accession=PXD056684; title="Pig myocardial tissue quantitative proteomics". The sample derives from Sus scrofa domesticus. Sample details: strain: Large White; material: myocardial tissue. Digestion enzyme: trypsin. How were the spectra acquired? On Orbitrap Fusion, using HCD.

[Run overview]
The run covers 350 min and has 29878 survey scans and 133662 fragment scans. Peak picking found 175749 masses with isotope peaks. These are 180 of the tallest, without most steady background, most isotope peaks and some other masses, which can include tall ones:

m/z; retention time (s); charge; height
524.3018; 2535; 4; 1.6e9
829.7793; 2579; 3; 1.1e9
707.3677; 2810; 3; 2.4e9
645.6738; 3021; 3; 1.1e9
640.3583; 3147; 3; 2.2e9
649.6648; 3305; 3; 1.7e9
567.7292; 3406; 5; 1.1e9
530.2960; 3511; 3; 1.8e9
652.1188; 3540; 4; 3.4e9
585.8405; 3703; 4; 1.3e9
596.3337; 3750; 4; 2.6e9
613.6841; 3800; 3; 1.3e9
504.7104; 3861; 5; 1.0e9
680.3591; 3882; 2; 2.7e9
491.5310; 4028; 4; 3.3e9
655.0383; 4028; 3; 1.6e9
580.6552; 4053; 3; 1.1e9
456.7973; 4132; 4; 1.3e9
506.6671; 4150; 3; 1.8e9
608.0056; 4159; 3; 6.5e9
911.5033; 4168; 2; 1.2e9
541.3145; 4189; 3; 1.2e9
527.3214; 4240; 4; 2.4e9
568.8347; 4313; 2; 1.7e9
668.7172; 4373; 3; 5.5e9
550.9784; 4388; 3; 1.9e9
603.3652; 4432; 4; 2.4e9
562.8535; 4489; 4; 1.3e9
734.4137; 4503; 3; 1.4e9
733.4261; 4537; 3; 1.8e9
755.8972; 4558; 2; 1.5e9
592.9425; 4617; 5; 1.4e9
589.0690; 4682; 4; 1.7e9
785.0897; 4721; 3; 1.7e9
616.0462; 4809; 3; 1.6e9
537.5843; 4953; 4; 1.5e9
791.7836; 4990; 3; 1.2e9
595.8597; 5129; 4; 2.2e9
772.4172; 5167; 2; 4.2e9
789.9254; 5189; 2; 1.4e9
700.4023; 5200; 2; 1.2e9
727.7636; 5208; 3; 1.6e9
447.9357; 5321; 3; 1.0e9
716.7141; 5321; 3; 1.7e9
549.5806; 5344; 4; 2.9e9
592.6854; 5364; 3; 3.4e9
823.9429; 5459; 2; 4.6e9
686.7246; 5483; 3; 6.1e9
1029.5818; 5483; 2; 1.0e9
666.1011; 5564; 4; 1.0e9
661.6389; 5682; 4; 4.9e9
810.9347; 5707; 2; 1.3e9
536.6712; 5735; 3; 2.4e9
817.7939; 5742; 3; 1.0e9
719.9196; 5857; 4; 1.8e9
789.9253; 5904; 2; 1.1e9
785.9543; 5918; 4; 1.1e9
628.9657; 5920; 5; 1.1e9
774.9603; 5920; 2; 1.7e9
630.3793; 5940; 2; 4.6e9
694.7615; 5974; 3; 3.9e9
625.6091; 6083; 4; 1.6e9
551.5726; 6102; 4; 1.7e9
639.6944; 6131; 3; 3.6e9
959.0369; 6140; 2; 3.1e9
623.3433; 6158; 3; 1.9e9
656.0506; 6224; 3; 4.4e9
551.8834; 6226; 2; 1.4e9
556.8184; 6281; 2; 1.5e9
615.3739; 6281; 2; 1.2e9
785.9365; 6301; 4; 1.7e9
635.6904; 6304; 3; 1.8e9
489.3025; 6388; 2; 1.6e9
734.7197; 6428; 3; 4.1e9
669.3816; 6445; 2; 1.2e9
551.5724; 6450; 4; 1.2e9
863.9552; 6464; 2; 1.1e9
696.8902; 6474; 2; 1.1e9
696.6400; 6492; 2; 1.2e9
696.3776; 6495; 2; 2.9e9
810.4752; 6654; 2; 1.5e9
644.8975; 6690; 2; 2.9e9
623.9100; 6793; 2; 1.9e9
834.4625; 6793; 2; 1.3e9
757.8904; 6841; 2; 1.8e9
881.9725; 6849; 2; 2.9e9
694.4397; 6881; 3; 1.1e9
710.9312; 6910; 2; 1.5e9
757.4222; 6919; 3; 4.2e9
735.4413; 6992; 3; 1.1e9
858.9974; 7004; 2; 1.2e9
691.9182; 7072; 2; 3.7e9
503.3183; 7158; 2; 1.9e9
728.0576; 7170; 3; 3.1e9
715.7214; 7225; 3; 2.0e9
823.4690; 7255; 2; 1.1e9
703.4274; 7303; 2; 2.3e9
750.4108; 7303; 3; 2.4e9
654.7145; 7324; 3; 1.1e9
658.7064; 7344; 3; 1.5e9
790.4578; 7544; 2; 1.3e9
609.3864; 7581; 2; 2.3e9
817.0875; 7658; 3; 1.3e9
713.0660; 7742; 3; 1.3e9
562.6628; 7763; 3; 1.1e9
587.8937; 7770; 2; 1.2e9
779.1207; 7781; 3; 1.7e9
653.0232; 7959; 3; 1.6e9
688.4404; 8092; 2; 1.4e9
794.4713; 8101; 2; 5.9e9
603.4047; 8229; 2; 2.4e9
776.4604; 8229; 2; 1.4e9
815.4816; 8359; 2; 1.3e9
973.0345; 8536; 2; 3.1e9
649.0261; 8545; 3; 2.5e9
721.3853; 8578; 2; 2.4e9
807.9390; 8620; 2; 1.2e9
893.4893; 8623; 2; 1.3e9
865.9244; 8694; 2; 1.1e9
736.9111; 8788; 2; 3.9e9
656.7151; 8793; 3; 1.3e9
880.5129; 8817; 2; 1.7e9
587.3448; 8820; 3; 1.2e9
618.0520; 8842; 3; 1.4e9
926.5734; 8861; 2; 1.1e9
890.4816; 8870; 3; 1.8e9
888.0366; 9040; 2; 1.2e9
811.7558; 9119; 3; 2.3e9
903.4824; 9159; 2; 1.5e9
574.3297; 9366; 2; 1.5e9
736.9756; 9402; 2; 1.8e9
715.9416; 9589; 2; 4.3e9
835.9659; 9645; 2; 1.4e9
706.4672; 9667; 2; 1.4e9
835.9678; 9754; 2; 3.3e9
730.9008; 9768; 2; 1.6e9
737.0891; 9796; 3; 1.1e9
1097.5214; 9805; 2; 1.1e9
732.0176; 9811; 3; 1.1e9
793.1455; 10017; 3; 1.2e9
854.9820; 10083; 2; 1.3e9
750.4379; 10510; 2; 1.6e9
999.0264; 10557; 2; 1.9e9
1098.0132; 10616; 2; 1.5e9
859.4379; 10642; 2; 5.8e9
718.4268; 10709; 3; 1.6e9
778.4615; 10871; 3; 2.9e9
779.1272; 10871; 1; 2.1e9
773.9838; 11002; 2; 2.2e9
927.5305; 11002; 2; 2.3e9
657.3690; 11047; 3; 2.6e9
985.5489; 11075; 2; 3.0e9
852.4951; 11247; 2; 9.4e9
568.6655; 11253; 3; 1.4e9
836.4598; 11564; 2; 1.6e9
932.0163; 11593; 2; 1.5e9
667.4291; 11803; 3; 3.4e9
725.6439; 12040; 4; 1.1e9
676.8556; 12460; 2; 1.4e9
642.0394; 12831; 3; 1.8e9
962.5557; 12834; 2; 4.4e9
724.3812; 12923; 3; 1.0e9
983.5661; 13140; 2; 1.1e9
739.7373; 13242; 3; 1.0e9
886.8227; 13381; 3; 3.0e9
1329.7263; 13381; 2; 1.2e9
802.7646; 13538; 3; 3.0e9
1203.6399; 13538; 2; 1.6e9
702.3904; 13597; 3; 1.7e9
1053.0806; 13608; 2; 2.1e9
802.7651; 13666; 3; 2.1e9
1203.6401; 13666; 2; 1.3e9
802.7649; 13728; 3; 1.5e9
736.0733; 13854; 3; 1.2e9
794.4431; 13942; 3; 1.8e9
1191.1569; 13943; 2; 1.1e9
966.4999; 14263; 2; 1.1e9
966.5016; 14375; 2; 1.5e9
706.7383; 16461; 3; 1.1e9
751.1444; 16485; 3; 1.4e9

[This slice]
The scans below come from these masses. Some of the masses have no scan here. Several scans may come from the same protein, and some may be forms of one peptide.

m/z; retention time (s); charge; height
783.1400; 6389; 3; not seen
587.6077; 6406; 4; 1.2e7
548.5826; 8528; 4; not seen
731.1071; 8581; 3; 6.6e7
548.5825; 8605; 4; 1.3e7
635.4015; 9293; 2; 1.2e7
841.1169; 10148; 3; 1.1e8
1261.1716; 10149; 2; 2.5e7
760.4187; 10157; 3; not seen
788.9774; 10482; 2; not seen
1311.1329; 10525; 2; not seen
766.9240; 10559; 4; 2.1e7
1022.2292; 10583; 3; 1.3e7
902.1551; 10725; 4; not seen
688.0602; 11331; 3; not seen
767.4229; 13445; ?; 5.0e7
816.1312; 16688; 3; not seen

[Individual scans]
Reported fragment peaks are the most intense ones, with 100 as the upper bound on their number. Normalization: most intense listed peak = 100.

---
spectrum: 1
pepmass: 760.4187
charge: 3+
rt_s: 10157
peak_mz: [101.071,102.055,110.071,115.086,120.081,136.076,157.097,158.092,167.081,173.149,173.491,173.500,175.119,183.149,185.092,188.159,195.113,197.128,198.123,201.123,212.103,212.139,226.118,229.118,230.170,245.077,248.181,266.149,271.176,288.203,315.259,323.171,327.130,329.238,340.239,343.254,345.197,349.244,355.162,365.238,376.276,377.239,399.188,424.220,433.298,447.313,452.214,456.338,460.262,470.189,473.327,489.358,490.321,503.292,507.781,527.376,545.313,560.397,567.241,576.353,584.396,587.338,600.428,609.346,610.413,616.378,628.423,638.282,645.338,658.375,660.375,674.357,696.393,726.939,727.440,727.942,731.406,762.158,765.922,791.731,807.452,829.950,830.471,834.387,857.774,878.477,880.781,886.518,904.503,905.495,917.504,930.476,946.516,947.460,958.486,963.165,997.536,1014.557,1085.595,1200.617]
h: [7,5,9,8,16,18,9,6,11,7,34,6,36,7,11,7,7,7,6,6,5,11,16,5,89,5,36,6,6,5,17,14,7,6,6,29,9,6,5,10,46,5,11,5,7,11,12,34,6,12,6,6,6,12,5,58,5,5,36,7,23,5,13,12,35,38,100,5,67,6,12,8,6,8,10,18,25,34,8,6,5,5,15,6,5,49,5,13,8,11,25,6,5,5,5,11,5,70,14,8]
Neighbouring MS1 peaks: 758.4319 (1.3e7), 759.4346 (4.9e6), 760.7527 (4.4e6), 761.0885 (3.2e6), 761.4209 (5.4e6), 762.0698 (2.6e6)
Ions assigned: 175.119 is y(1) +R; 288.203 is y(2) +I; 503.292 is y(4) +TN; 616.378 is y(5) +I; 731.406 is y(6) +D; 830.471 is y(7) +V; 917.504 is y(8) +S; 1014.557 is y(9) +P; 507.781 is y(9)^2; 1085.595 is y(10) +A; 1200.617 is y(11) +D; 343.254 is b(1) +(+229.16)-I; 456.338 is b(2) +L; 527.376 is b(3) +A; 628.423 is b(4) +T; 158.092 is y(1)-17; 271.176 is y(2)-17; 997.536 is y(9)-17; 610.413 is b(4)-18; 315.259 is a(1); 600.428 is a(4); 323.171 is internal-PPQ; 355.162 is internal-PQE; 399.188 is internal-PSVD; 424.220 is internal-TPPQ; 452.214 is internal-PPQE; 470.189 is internal-PQED; 567.241 is internal-PPQED; 638.282 is internal-PPQEDA; 101.071 is immonium Q; 102.055 is immonium E; 230.170 is tag ion
Possible identities:
#1 (+229.16)-ILATPPQEDAPSVDITNIR	99%

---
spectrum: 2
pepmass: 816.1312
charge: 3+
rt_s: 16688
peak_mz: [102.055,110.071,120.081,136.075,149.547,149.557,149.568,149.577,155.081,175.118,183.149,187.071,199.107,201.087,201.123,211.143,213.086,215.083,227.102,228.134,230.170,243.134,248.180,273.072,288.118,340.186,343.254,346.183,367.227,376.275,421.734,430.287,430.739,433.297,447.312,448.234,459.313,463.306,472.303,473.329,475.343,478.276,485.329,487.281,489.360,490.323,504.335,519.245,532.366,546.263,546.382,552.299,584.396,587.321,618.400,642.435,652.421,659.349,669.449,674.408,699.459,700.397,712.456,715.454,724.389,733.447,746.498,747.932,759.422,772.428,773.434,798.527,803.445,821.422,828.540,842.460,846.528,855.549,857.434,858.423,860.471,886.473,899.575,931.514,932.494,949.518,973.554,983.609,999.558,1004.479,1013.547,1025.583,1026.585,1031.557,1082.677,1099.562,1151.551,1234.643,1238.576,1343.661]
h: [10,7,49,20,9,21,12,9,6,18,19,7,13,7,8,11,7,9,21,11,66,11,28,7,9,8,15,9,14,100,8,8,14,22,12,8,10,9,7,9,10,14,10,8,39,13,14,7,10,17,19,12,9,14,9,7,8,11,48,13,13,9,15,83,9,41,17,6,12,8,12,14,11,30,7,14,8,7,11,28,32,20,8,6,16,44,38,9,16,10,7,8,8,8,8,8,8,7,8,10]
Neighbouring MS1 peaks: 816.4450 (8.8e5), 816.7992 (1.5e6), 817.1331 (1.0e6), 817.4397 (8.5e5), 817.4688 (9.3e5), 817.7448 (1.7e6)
Ions assigned: none
Possible identities: unknown

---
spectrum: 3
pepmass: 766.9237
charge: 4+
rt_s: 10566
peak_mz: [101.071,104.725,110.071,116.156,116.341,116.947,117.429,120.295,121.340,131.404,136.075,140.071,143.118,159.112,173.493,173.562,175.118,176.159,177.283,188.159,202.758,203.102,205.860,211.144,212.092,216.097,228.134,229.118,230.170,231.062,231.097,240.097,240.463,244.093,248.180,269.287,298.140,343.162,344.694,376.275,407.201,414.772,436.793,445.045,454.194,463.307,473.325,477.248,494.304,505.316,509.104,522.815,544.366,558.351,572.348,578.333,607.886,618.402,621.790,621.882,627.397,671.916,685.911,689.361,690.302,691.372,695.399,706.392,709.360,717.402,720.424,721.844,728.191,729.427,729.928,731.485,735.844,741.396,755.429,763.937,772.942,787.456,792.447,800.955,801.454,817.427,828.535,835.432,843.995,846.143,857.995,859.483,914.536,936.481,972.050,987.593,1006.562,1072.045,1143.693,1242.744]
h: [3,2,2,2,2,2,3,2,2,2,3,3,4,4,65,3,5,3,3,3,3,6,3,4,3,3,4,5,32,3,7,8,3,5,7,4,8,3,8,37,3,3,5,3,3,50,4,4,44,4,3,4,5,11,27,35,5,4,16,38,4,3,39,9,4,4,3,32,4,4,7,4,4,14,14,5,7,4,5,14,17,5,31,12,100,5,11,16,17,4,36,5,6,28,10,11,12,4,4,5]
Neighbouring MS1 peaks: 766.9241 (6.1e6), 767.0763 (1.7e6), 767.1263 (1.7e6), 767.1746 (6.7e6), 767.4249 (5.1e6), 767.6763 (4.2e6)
Ions assigned: 376.275 is y(1) +K(+229.16); 463.307 is y(2) +S; 578.333 is y(3) +D; 706.392 is y(4) +Q; 835.432 is y(5) +E; 936.481 is y(6) +T; 436.793 is b(3)^2 +(+229.16)-WK(+229.16)V; 987.593 is b(4) +D; 494.304 is b(4)^2; 522.815 is b(5)^2 +G; 1143.693 is b(6) +V; 572.348 is b(6)^2; 621.882 is b(7)^2 +V; 685.911 is b(8)^2 +Q; 729.427 is b(9)^2 +S; 772.942 is b(10)^2 +S; 801.454 is b(11)^2 +G; 857.995 is b(12)^2 +I; 914.536 is b(13)^2 +L; 972.050 is b(14)^2 +D; 689.361 is y(4)-17; 344.694 is y(4)-18^2; 817.427 is y(5)-18; 720.424 is b(9)-18^2; 763.937 is b(10)-18^2; 792.447 is b(11)-18^2; 1006.562 is b(15)-18^2; 203.102 is internal-TE-28; 216.097 is internal-QS; 228.134 is internal-VQ; 229.118 is internal-LD; 231.097 is internal-TE; 244.093 is internal-QD; 101.071 is immonium Q; 230.170 is tag ion; 729.928 is b(9)^2+i
Possible identities:
#1 (+229.16)-WK(+229.16)VDGVVQSSGILDSVTEQDSK(+229.16)	99%

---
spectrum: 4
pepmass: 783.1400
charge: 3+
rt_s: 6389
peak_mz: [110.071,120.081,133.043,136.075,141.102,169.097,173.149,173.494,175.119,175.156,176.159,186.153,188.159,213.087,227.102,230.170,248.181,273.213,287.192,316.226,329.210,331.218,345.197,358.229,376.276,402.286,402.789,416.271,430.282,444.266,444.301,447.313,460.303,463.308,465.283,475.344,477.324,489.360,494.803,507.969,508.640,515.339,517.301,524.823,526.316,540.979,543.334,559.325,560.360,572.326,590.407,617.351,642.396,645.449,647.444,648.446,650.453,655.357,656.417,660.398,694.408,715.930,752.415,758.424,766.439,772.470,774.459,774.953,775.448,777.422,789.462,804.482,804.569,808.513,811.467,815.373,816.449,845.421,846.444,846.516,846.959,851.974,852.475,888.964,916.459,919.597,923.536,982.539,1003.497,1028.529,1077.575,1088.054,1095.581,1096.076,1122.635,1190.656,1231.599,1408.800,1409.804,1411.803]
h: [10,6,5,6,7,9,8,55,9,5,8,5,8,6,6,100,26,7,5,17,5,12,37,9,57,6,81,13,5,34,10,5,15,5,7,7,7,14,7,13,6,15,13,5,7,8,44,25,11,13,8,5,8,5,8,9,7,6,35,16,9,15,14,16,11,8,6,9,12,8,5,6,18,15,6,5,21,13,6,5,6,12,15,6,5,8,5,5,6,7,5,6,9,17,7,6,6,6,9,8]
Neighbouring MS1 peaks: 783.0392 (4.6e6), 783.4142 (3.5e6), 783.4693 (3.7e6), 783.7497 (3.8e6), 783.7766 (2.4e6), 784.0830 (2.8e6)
Ions assigned: 376.276 is y(1) +K(+229.16); 463.308 is y(2) +S; 560.360 is y(3) +P; 329.210 is y(4)^2 +P; 804.482 is y(5) +F; 642.396 is b(8)^2; 715.930 is b(9)^2 +F; 772.470 is b(10)^2 +I; 543.334 is y(3)-17; 120.081 is immonium F; 230.170 is tag ion
Possible identities:
#1 (+229.16)-RADAK(+229.16)PSVFIFPPSK(+229.16)	90%
Likely also present: (+229.16)-TIAQDYGVLK(+229.16)/2 at m/z 783.47, with 444.301 is b(2); 489.360 is y(2); 515.339 is b(3); 645.449 is y(4); 758.424 is b(5); 808.513 is y(5); 923.536 is y(6); 1077.575 is b(8); 1122.635 is y(8); 1190.656 is b(9)

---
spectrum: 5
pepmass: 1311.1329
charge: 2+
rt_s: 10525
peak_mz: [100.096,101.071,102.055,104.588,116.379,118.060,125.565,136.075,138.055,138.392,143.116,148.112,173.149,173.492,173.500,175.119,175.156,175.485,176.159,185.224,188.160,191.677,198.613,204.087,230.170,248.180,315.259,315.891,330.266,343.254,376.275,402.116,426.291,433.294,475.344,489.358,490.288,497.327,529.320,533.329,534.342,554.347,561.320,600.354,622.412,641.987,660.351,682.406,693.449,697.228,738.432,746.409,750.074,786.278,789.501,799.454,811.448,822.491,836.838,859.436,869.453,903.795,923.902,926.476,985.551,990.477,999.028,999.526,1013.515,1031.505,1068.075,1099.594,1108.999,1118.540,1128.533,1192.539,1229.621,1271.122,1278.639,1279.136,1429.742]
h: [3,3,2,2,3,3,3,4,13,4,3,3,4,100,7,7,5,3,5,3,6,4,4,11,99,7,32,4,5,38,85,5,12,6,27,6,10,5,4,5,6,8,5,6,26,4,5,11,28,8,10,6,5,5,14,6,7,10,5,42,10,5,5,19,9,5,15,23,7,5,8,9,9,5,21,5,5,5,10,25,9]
Ions assigned: none
Possible identities: no reliable match

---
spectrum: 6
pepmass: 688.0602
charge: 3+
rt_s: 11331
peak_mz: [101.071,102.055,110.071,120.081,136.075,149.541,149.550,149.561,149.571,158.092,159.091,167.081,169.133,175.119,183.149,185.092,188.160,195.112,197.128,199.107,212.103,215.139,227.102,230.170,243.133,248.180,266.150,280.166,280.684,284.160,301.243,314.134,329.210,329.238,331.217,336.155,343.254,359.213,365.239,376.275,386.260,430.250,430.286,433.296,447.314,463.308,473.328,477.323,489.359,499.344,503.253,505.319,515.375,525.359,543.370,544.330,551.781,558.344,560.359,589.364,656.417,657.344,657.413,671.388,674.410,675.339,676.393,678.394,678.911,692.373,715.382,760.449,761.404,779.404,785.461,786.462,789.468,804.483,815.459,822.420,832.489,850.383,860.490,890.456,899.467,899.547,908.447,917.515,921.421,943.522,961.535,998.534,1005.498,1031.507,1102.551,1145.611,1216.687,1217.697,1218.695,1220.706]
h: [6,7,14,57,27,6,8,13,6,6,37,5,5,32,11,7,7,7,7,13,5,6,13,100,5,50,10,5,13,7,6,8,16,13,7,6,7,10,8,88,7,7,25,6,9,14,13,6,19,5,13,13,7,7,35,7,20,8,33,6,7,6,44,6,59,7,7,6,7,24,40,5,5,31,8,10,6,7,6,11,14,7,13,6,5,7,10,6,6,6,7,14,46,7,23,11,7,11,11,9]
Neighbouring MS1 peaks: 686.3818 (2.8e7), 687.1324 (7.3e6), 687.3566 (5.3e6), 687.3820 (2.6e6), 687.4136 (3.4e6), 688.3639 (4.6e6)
Against scan 4, the neutral mass is about 285.24 Da lighter. Recurring here: scan 4's y(1), y(2), y(3), y(4)^2 and y(5).
Ions assigned: 376.275 is y(1) +K(+229.16); 463.308 is y(2) +S; 560.359 is y(3) +P; 280.684 is y(3)^2; 657.413 is y(4) +P; 329.210 is y(4)^2; 804.483 is y(5) +F; 715.382 is b(4); 899.467 is b(6) +PS; 998.534 is b(7) +V; 1145.611 is b(8) +F; 899.547 is y(6)-18; 815.459 is y(12)-17^2; 266.150 is internal-PSV-18; 284.160 is internal-PSV; 120.081 is immonium F; 230.170 is tag ion
Possible identities:
#1 (+229.16)-ADAK(+100.02)PSVFIFPPSK(+229.16)	90%

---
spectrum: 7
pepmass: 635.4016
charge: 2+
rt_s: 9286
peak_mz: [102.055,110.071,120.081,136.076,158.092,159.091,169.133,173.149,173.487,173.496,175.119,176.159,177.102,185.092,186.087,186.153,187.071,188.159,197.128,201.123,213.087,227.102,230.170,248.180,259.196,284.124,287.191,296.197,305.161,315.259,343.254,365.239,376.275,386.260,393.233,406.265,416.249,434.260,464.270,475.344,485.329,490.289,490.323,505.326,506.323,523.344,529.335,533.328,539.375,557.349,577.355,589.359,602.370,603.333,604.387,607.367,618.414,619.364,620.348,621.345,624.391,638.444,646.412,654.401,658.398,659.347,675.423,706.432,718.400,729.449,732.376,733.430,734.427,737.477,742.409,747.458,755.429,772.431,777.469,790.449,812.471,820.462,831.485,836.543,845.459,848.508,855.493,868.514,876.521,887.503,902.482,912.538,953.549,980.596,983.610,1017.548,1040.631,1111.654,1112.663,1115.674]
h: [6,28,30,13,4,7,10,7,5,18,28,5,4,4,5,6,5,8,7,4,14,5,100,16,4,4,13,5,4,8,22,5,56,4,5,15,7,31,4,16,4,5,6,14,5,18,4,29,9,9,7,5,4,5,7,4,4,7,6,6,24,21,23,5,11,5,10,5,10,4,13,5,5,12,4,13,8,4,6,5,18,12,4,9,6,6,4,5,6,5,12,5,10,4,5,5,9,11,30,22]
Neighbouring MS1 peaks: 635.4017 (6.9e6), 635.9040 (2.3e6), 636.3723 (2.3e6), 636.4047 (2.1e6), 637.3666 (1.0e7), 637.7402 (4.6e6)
Ions assigned: 376.275 is y(1) +K(+229.16); 523.344 is y(2) +F; 624.391 is y(3) +T; 737.477 is y(4) +L; 836.543 is y(5) +V; 983.610 is y(6) +F; 287.191 is b(1) +(+229.16)-G; 434.260 is b(2) +F; 533.328 is b(3) +V; 646.412 is b(4) +L; 747.458 is b(5) +T; 506.323 is y(2)-17; 607.367 is y(3)-17; 416.249 is b(2)-18; 729.449 is b(5)-18; 876.521 is b(6)-18; 259.196 is a(1); 406.265 is a(2); 618.414 is a(4); 120.081 is immonium F; 230.170 is tag ion
Possible identities:
#1 (+229.16)-GFVLTFK(+229.16)	99%
Likely also present: (+229.16)-WLPELVER/2 at m/z 635.87, with 175.119 is y(1); 529.335 is b(2); 742.409 is y(6); 755.429 is b(4); 855.493 is y(7); 868.514 is b(5)

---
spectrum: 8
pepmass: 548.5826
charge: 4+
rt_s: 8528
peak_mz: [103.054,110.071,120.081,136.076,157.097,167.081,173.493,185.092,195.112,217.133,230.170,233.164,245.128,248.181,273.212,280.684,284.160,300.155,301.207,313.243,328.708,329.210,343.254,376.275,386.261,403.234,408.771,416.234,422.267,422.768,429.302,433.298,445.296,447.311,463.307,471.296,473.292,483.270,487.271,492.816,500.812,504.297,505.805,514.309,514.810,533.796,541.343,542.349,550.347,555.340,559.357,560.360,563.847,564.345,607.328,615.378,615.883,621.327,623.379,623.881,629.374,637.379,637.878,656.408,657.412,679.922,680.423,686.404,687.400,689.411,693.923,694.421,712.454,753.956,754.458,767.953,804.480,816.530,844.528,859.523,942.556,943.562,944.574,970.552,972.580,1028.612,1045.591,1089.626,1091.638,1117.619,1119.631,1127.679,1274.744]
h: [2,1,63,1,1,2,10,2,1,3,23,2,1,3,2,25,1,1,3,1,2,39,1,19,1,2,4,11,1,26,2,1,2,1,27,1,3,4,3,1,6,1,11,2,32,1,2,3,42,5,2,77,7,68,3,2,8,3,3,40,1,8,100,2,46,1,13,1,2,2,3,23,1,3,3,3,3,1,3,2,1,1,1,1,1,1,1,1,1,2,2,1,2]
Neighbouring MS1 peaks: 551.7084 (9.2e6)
Compared with scan 6, this peptide measures about 129.14 Da heavier. Shared peaks include scan 6's y(1), y(2), y(3), y(3)^2, y(4), y(4)^2 and y(5). Shifted by that mass: scan 6's b(4) to 844.528, b(6) to 1028.612, b(7) to 1127.679, b(8) to 1274.744.
Ions assigned: 376.275 is y(1) +K(+229.16); 463.307 is y(2) +S; 560.360 is y(3) +P; 280.684 is y(3)^2; 657.412 is y(4) +P; 329.210 is y(4)^2; 804.480 is y(5) +F; 301.207 is b(1) +(+229.16)-A; 416.234 is b(2) +D; 487.271 is b(3) +A; 844.528 is b(4) +K(+229.16); 422.768 is b(4)^2; 471.296 is b(5)^2 +P; 1028.612 is b(6) +S; 514.810 is b(6)^2; 1127.679 is b(7) +V; 564.345 is b(7)^2; 1274.744 is b(8) +F; 637.878 is b(8)^2; 694.421 is b(9)^2 +I; 767.953 is b(10)^2 +F; 445.296 is y(2)-18; 542.349 is y(3)-18; 505.805 is b(6)-18^2; 555.340 is b(7)-18^2; 273.212 is a(1); 816.530 is a(4); 157.097 is internal-PS-28; 167.081 is internal-PS-18; 185.092 is internal-PS; 195.112 is internal-PP; 217.133 is internal-FP-28; 245.128 is internal-FP; 284.160 is internal-PSV; 429.302 is internal-AK(+229.16); 120.081 is immonium F; 230.170 is tag ion
Possible identities:
#1 (+229.16)-ADAK(+229.16)PSVFIFPPSK(+229.16)	99%

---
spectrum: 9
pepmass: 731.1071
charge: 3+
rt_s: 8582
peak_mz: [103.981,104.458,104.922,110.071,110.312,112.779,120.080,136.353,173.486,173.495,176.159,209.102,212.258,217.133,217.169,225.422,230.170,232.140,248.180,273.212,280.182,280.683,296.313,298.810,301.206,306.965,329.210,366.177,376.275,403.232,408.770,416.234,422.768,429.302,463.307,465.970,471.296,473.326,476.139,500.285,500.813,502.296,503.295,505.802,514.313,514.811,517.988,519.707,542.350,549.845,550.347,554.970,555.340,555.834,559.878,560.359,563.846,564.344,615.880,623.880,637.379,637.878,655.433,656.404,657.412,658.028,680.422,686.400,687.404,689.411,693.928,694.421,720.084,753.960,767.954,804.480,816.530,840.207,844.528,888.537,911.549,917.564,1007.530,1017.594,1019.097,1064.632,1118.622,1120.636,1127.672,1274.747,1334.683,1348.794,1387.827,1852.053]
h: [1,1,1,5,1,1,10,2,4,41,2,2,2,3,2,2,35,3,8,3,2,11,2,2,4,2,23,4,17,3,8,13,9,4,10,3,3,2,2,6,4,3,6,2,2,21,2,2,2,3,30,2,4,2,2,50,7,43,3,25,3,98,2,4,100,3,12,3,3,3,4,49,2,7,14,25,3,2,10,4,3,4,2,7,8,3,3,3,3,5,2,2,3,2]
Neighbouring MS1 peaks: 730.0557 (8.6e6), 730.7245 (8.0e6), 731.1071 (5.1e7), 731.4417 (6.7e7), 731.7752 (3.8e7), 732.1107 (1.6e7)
The same neutral mass as scan 8, at another charge. Shared peaks include scan 8's b(10)^2, y(1), y(2), y(3), y(3)^2, y(4), y(4)^2 and y(5).
Ions assigned: 376.275 is y(1) +K(+229.16); 463.307 is y(2) +S; 560.359 is y(3) +P; 280.683 is y(3)^2; 657.412 is y(4) +P; 329.210 is y(4)^2; 804.480 is y(5) +F; 917.564 is y(6) +I; 1064.632 is y(7) +F; 888.537 is y(12)^2; 301.206 is b(1) +(+229.16)-A; 416.234 is b(2) +D; 844.528 is b(4) +AK(+229.16); 422.768 is b(4)^2; 471.296 is b(5)^2 +P; 514.811 is b(6)^2 +S; 1127.672 is b(7) +V; 564.344 is b(7)^2; 1274.747 is b(8) +F; 637.878 is b(8)^2; 1387.827 is b(9) +I; 694.421 is b(9)^2; 767.954 is b(10)^2 +F; 542.350 is y(3)-18; 505.802 is b(6)-18^2; 555.340 is b(7)-18^2; 555.834 is b(7)-17^2; 273.212 is a(1); 816.530 is a(4); 429.302 is internal-AK(+229.16); 120.080 is immonium F; 230.170 is tag ion
Possible identities:
#1 (+229.16)-ADAK(+229.16)PSVFIFPPSK(+229.16)	99%

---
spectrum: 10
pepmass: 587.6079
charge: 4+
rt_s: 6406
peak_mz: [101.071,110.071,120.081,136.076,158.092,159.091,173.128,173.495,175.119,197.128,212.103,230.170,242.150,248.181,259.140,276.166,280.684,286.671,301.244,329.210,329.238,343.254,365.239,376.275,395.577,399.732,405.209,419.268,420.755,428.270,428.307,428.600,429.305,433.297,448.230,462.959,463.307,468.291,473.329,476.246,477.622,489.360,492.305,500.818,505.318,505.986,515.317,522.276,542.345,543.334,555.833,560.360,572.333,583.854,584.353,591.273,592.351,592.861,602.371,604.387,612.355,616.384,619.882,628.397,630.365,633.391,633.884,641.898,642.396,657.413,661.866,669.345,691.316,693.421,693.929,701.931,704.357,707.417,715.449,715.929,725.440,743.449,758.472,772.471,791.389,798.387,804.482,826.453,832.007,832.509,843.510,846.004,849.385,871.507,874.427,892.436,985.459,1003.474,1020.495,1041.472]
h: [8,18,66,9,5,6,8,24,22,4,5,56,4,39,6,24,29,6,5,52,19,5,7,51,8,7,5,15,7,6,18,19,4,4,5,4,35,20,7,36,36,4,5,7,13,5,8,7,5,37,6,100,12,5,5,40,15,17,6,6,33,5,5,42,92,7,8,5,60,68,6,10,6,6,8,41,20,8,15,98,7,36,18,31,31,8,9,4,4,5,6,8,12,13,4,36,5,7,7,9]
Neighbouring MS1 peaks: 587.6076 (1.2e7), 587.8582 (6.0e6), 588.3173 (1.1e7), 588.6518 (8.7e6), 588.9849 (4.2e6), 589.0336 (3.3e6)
The same neutral mass as scan 4, at another charge and at about the same time. Shared peaks include scan 4's b(8)^2, b(9)^2, b(10)^2, y(1), y(2), y(3), y(4)^2 and y(5).
Ions assigned: 376.275 is y(1) +K(+229.16); 463.307 is y(2) +S; 560.360 is y(3) +P; 280.684 is y(3)^2; 657.413 is y(4) +P; 329.210 is y(4)^2; 804.482 is y(5) +F; 572.333 is b(3) +(+229.16)-RAD; 286.671 is b(3)^2; 500.818 is b(5)^2 +AK(+229.16); 592.861 is b(7)^2 +PS; 395.577 is b(7)^3; 642.396 is b(8)^2 +V; 428.600 is b(8)^3; 715.929 is b(9)^2 +F; 477.622 is b(9)^3; 772.471 is b(10)^2 +I; 515.317 is b(10)^3; 846.004 is b(11)^2 +F; 542.345 is y(3)-18; 543.334 is y(3)-17; 492.305 is b(5)-17^2; 583.854 is b(7)-18^2; 584.353 is b(7)-17^2; 633.391 is b(8)-18^2; 633.884 is b(8)-17^2; 707.417 is b(9)-17^2; 429.305 is internal-AK(+229.16); 120.081 is immonium F; 230.170 is tag ion
Possible identities:
#1 (+229.16)-RADAK(+229.16)PSVFIFPPSK(+229.16)	99%
Likely also present: (+229.16)-VVDSLQTSLDAETR/3 at m/z 588.32, with 175.119 is y(1); 276.166 is y(2); 405.209 is y(3); 428.307 is b(2); 476.246 is y(4); 591.273 is y(5); 630.365 is b(4); 704.357 is y(6); 743.449 is b(5); 791.389 is y(7); 871.507 is b(6); 892.436 is y(8); 1020.495 is y(9)

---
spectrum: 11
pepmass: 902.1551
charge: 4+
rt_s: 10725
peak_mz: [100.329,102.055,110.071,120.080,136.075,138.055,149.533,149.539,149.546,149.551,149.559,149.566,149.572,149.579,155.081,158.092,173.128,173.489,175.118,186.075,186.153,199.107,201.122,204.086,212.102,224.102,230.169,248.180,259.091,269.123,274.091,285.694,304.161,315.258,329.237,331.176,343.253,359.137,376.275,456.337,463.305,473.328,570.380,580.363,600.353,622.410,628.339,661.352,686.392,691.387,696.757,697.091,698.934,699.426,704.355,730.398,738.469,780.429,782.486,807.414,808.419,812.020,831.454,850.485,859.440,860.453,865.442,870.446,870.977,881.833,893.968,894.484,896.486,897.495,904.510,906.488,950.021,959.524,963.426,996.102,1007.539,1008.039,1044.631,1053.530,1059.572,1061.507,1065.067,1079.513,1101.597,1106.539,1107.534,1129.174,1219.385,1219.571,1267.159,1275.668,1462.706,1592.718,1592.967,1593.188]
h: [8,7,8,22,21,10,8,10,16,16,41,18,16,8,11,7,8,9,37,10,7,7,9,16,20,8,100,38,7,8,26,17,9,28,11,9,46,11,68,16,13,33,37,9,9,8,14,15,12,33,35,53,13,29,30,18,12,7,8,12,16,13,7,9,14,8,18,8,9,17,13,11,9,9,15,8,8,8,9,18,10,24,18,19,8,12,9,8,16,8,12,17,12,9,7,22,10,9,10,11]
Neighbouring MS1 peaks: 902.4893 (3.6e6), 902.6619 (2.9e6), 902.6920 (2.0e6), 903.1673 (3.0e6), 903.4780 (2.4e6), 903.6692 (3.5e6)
Ions assigned: none
Possible identities: no reliable match
Seems to contain ions of: (+229.16)-ILGADTSVDLEETGR/2 at m/z 902.98, with 175.118 is y(1); 456.337 is b(2); 699.426 is b(5); 704.355 is y(6); 1101.597 is b(9); 1106.539 is y(10); 1462.706 is y(14)

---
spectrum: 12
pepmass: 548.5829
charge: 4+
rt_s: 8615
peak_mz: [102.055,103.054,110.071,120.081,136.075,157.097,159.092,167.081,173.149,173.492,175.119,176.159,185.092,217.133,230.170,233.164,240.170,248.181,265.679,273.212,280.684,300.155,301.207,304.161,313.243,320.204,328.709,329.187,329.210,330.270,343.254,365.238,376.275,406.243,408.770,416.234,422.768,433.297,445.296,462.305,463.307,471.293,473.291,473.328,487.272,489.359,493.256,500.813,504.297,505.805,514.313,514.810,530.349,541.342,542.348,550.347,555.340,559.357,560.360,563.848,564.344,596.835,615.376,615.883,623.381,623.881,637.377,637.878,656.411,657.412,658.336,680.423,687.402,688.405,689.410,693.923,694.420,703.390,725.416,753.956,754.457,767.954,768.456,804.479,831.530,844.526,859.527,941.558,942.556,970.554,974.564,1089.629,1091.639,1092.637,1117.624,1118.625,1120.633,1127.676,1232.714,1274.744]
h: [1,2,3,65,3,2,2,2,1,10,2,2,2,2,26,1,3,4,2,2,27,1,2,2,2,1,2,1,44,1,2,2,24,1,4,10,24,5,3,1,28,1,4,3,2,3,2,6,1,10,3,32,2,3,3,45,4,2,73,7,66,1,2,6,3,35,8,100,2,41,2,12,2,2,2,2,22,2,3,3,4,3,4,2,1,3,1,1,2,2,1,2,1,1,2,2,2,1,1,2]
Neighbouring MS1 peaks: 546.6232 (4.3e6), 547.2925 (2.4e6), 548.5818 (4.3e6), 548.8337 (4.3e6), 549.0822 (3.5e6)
The same precursor as scan 8. Recurring here: scan 8's b(10)^2, y(1), y(2), y(3), y(3)^2, y(4), y(4)^2 and y(5).
Ions assigned: 376.275 is y(1) +K(+229.16); 463.307 is y(2) +S; 560.360 is y(3) +P; 280.684 is y(3)^2; 657.412 is y(4) +P; 329.210 is y(4)^2; 804.479 is y(5) +F; 301.207 is b(1) +(+229.16)-A; 416.234 is b(2) +D; 487.272 is b(3) +A; 844.526 is b(4) +K(+229.16); 422.768 is b(4)^2; 471.293 is b(5)^2 +P; 514.810 is b(6)^2 +S; 1127.676 is b(7) +V; 564.344 is b(7)^2; 1274.744 is b(8) +F; 637.878 is b(8)^2; 694.420 is b(9)^2 +I; 767.954 is b(10)^2 +F; 445.296 is y(2)-18; 542.348 is y(3)-18; 320.204 is y(4)-18^2; 1232.714 is y(9)-18; 505.805 is b(6)-18^2; 555.340 is b(7)-18^2; 273.212 is a(1); 157.097 is internal-PS-28; 167.081 is internal-PS-18; 185.092 is internal-PS; 120.081 is immonium F; 230.170 is tag ion; 768.456 is b(10)^2+i
Possible identities:
#1 (+229.16)-ADAK(+229.16)PSVFIFPPSK(+229.16)	99%

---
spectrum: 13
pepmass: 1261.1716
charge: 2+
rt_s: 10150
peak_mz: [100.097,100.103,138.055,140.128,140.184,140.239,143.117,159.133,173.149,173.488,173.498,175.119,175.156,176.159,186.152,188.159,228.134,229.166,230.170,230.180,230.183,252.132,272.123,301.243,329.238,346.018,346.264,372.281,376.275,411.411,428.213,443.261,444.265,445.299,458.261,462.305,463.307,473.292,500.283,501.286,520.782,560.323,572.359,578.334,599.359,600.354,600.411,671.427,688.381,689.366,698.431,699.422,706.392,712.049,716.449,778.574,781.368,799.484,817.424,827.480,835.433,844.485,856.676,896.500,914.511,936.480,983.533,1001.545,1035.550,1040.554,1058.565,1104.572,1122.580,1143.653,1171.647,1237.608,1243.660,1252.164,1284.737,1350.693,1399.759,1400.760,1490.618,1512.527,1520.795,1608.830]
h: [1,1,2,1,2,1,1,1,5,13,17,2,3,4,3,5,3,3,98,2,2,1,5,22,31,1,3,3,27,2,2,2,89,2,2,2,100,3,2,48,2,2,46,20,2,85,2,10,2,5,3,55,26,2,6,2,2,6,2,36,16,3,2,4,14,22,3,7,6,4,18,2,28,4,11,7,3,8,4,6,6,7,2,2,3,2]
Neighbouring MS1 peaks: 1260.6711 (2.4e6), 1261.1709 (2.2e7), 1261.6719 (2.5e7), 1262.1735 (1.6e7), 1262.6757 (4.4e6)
Against scan 3, the neutral mass is about 543.34 Da lighter. The peaks in common include scan 3's y(1), y(2), y(3), y(4), y(5) and y(6). Moved by the same mass: that scan's b(4) to 444.265 (b(2) here), b(6) to 600.354 (b(4) here).
Ions assigned: 376.275 is y(1) +K(+229.16); 463.307 is y(2) +S; 578.334 is y(3) +D; 706.392 is y(4) +Q; 835.433 is y(5) +E; 936.480 is y(6) +T; 1035.550 is y(7) +V; 1122.580 is y(8) +S; 1237.608 is y(9) +D; 1350.693 is y(10) +L; 1520.795 is y(12) +GI; 329.238 is b(1) +(+229.16)-V; 444.265 is b(2) +D; 501.286 is b(3) +G; 600.354 is b(4) +V; 699.422 is b(5) +V; 827.480 is b(6) +Q; 914.511 is b(7) +S; 1001.545 is b(8) +S; 1058.565 is b(9) +G; 1171.647 is b(10) +I; 1284.737 is b(11) +L; 1399.759 is b(12) +D; 445.299 is y(2)-18; 560.323 is y(3)-18; 688.381 is y(4)-18; 689.366 is y(4)-17; 817.424 is y(5)-18; 1104.572 is y(8)-18; 896.500 is b(7)-18; 983.533 is b(8)-18; 1040.554 is b(9)-18; 301.243 is a(1); 473.292 is a(3); 572.359 is a(4); 671.427 is a(5); 799.484 is a(6); 1143.653 is a(10); 1252.164 is p-18^2; 228.134 is internal-VQ; 272.123 is internal-DGV; 230.170 is tag ion; 1400.760 is b(12)+i
Possible identities:
#1 (+229.16)-VDGVVQSSGILDSVTEQDSK(+229.16)	99%

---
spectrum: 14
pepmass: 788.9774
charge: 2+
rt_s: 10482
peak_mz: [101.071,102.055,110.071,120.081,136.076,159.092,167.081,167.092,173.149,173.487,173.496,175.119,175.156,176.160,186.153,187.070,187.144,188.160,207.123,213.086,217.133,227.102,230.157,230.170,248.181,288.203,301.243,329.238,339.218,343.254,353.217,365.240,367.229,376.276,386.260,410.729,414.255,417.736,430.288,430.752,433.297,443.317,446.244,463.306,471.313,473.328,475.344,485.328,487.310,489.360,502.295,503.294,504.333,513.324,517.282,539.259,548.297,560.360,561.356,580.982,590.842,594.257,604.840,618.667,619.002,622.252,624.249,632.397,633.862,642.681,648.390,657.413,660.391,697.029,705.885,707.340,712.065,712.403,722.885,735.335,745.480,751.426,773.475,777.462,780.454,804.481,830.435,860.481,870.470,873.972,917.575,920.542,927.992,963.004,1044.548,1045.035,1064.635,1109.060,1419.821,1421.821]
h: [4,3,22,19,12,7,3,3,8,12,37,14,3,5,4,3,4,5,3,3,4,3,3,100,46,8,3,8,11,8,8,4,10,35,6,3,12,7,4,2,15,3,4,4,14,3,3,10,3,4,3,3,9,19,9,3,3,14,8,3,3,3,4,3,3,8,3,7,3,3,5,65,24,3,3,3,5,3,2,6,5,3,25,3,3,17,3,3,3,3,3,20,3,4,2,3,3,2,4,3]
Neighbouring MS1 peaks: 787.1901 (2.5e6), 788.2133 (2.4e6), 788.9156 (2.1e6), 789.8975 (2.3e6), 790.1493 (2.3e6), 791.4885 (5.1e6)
Relative to scan 9, the neutral mass is about 614.36 Da lighter. Shared peaks include that scan's y(1), y(2), y(3), y(4), y(5) and y(7). Moved by the same mass: that scan's b(7) to 513.324 (b(3) here), b(8) to 660.391 (b(4) here), b(9) to 773.475 (b(5) here).
Ions assigned: 376.276 is y(1) +K(+229.16); 463.306 is y(2) +S; 560.360 is y(3) +P; 657.413 is y(4) +P; 804.481 is y(5) +F; 1064.635 is y(7) +FI; 414.255 is b(2) +(+229.16)-PS; 513.324 is b(3) +V; 660.391 is b(4) +F; 773.475 is b(5) +I; 920.542 is b(6) +F; 386.260 is a(2); 485.328 is a(3); 632.397 is a(4); 745.480 is a(5); 120.081 is immonium F; 230.170 is tag ion
Possible identities:
#1 (+229.16)-PSVFIFPPSK(+229.16)	99%

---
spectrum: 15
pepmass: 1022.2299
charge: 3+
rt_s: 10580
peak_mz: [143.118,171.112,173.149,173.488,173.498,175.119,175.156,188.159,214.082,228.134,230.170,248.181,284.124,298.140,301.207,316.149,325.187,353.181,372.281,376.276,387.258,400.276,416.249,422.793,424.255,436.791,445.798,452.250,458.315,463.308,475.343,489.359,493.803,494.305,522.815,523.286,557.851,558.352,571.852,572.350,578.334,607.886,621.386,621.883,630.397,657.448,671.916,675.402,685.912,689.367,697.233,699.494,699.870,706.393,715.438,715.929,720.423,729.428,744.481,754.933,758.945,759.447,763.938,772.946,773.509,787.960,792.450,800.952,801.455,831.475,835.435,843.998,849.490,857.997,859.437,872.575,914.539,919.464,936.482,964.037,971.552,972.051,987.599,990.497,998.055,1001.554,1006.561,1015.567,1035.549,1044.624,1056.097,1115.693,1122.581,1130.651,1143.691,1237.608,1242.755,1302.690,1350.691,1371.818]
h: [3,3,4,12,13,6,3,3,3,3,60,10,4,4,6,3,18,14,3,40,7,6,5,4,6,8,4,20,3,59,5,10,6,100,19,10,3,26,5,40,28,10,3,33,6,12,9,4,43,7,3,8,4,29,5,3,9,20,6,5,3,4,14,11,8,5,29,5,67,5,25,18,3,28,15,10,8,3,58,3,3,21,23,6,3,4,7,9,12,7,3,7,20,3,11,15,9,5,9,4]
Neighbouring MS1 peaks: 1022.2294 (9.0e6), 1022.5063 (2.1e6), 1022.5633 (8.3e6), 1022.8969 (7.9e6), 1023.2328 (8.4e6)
Same neutral mass as scan 3, at another charge and at about the same time. Shared peaks include that scan's b(13)^2, b(14)^2, y(1), y(2), y(3), y(4), y(5) and y(6).
Ions assigned: 376.276 is y(1) +K(+229.16); 463.308 is y(2) +S; 578.334 is y(3) +D; 706.393 is y(4) +Q; 835.435 is y(5) +E; 936.482 is y(6) +T; 1035.549 is y(7) +V; 1122.581 is y(8) +S; 1237.608 is y(9) +D; 1350.691 is y(10) +L; 416.249 is b(1) +(+229.16)-W; 773.509 is b(2) +K(+229.16); 387.258 is b(2)^2; 872.575 is b(3) +V; 436.791 is b(3)^2; 987.599 is b(4) +D; 494.305 is b(4)^2; 1044.624 is b(5) +G; 522.815 is b(5)^2; 1143.691 is b(6) +V; 572.350 is b(6)^2; 1242.755 is b(7) +V; 621.883 is b(7)^2; 685.912 is b(8)^2 +Q; 729.428 is b(9)^2 +S; 772.946 is b(10)^2 +S; 801.455 is b(11)^2 +G; 857.997 is b(12)^2 +I; 914.539 is b(13)^2 +L; 972.051 is b(14)^2 +D; 1015.567 is b(15)^2 +S; 689.367 is y(4)-17; 919.464 is y(6)-17; 720.423 is b(9)-18^2; 763.938 is b(10)-18^2; 792.450 is b(11)-18^2; 849.490 is b(12)-17^2; 1006.561 is b(15)-18^2; 1056.097 is b(16)-18^2; 1115.693 is a(6); 143.118 is internal-GI-28; 171.112 is internal-GI; 228.134 is internal-VQ; 298.140 is internal-LDS-18; 316.149 is internal-LDS; 230.170 is tag ion
Possible identities:
#1 (+229.16)-WK(+229.16)VDGVVQSSGILDSVTEQDSK(+229.16)	99%

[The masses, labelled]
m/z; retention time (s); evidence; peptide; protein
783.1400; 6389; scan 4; (+229.16)-RADAK(+229.16)PSVFIFPPSK(+229.16); Ig-like domain-containing protein (A0A4X1W4H6)
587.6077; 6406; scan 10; (+229.16)-RADAK(+229.16)PSVFIFPPSK(+229.16); Ig-like domain-containing protein (A0A4X1W4H6)
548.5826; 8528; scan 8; (+229.16)-ADAK(+229.16)PSVFIFPPSK(+229.16); Ig-like domain-containing protein (A0A4X1W4H6)
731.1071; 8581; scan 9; (+229.16)-ADAK(+229.16)PSVFIFPPSK(+229.16); Ig-like domain-containing protein (A0A4X1W4H6)
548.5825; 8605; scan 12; (+229.16)-ADAK(+229.16)PSVFIFPPSK(+229.16); Ig-like domain-containing protein (A0A4X1W4H6)
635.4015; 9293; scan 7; (+229.16)-GFVLTFK(+229.16); DDOST
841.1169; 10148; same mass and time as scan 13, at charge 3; (+229.16)-VDGVVQSSGILDSVTEQDSK(+229.16); Ig-like domain-containing protein (A0A4X1W4H6)
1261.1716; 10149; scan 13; (+229.16)-VDGVVQSSGILDSVTEQDSK(+229.16); Ig-like domain-containing protein (A0A4X1W4H6)
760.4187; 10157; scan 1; (+229.16)-ILATPPQEDAPSVDITNIR; TKT
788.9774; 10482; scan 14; (+229.16)-PSVFIFPPSK(+229.16); Ig-like domain-containing protein (A0A4X1W4H6)
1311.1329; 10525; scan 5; unlabelled; -
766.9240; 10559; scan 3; (+229.16)-WK(+229.16)VDGVVQSSGILDSVTEQDSK(+229.16); Ig-like domain-containing protein (A0A4X1W4H6)
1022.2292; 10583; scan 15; (+229.16)-WK(+229.16)VDGVVQSSGILDSVTEQDSK(+229.16); Ig-like domain-containing protein (A0A4X1W4H6)
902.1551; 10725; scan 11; unlabelled; -
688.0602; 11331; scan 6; (+229.16)-ADAK(+100.02)PSVFIFPPSK(+229.16); Ig-like domain-containing protein (A0A4X1W4H6)
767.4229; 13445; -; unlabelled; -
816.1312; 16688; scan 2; unlabelled; -

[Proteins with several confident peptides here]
- Scans 3, 4, 6, 8, 9, 10, 12, 13, 14 and 15: 5 peptides of Ig-like domain-containing protein (A0A4X1W4H6). These scans cover residues 131-145 and 171-192 of its 239 residues.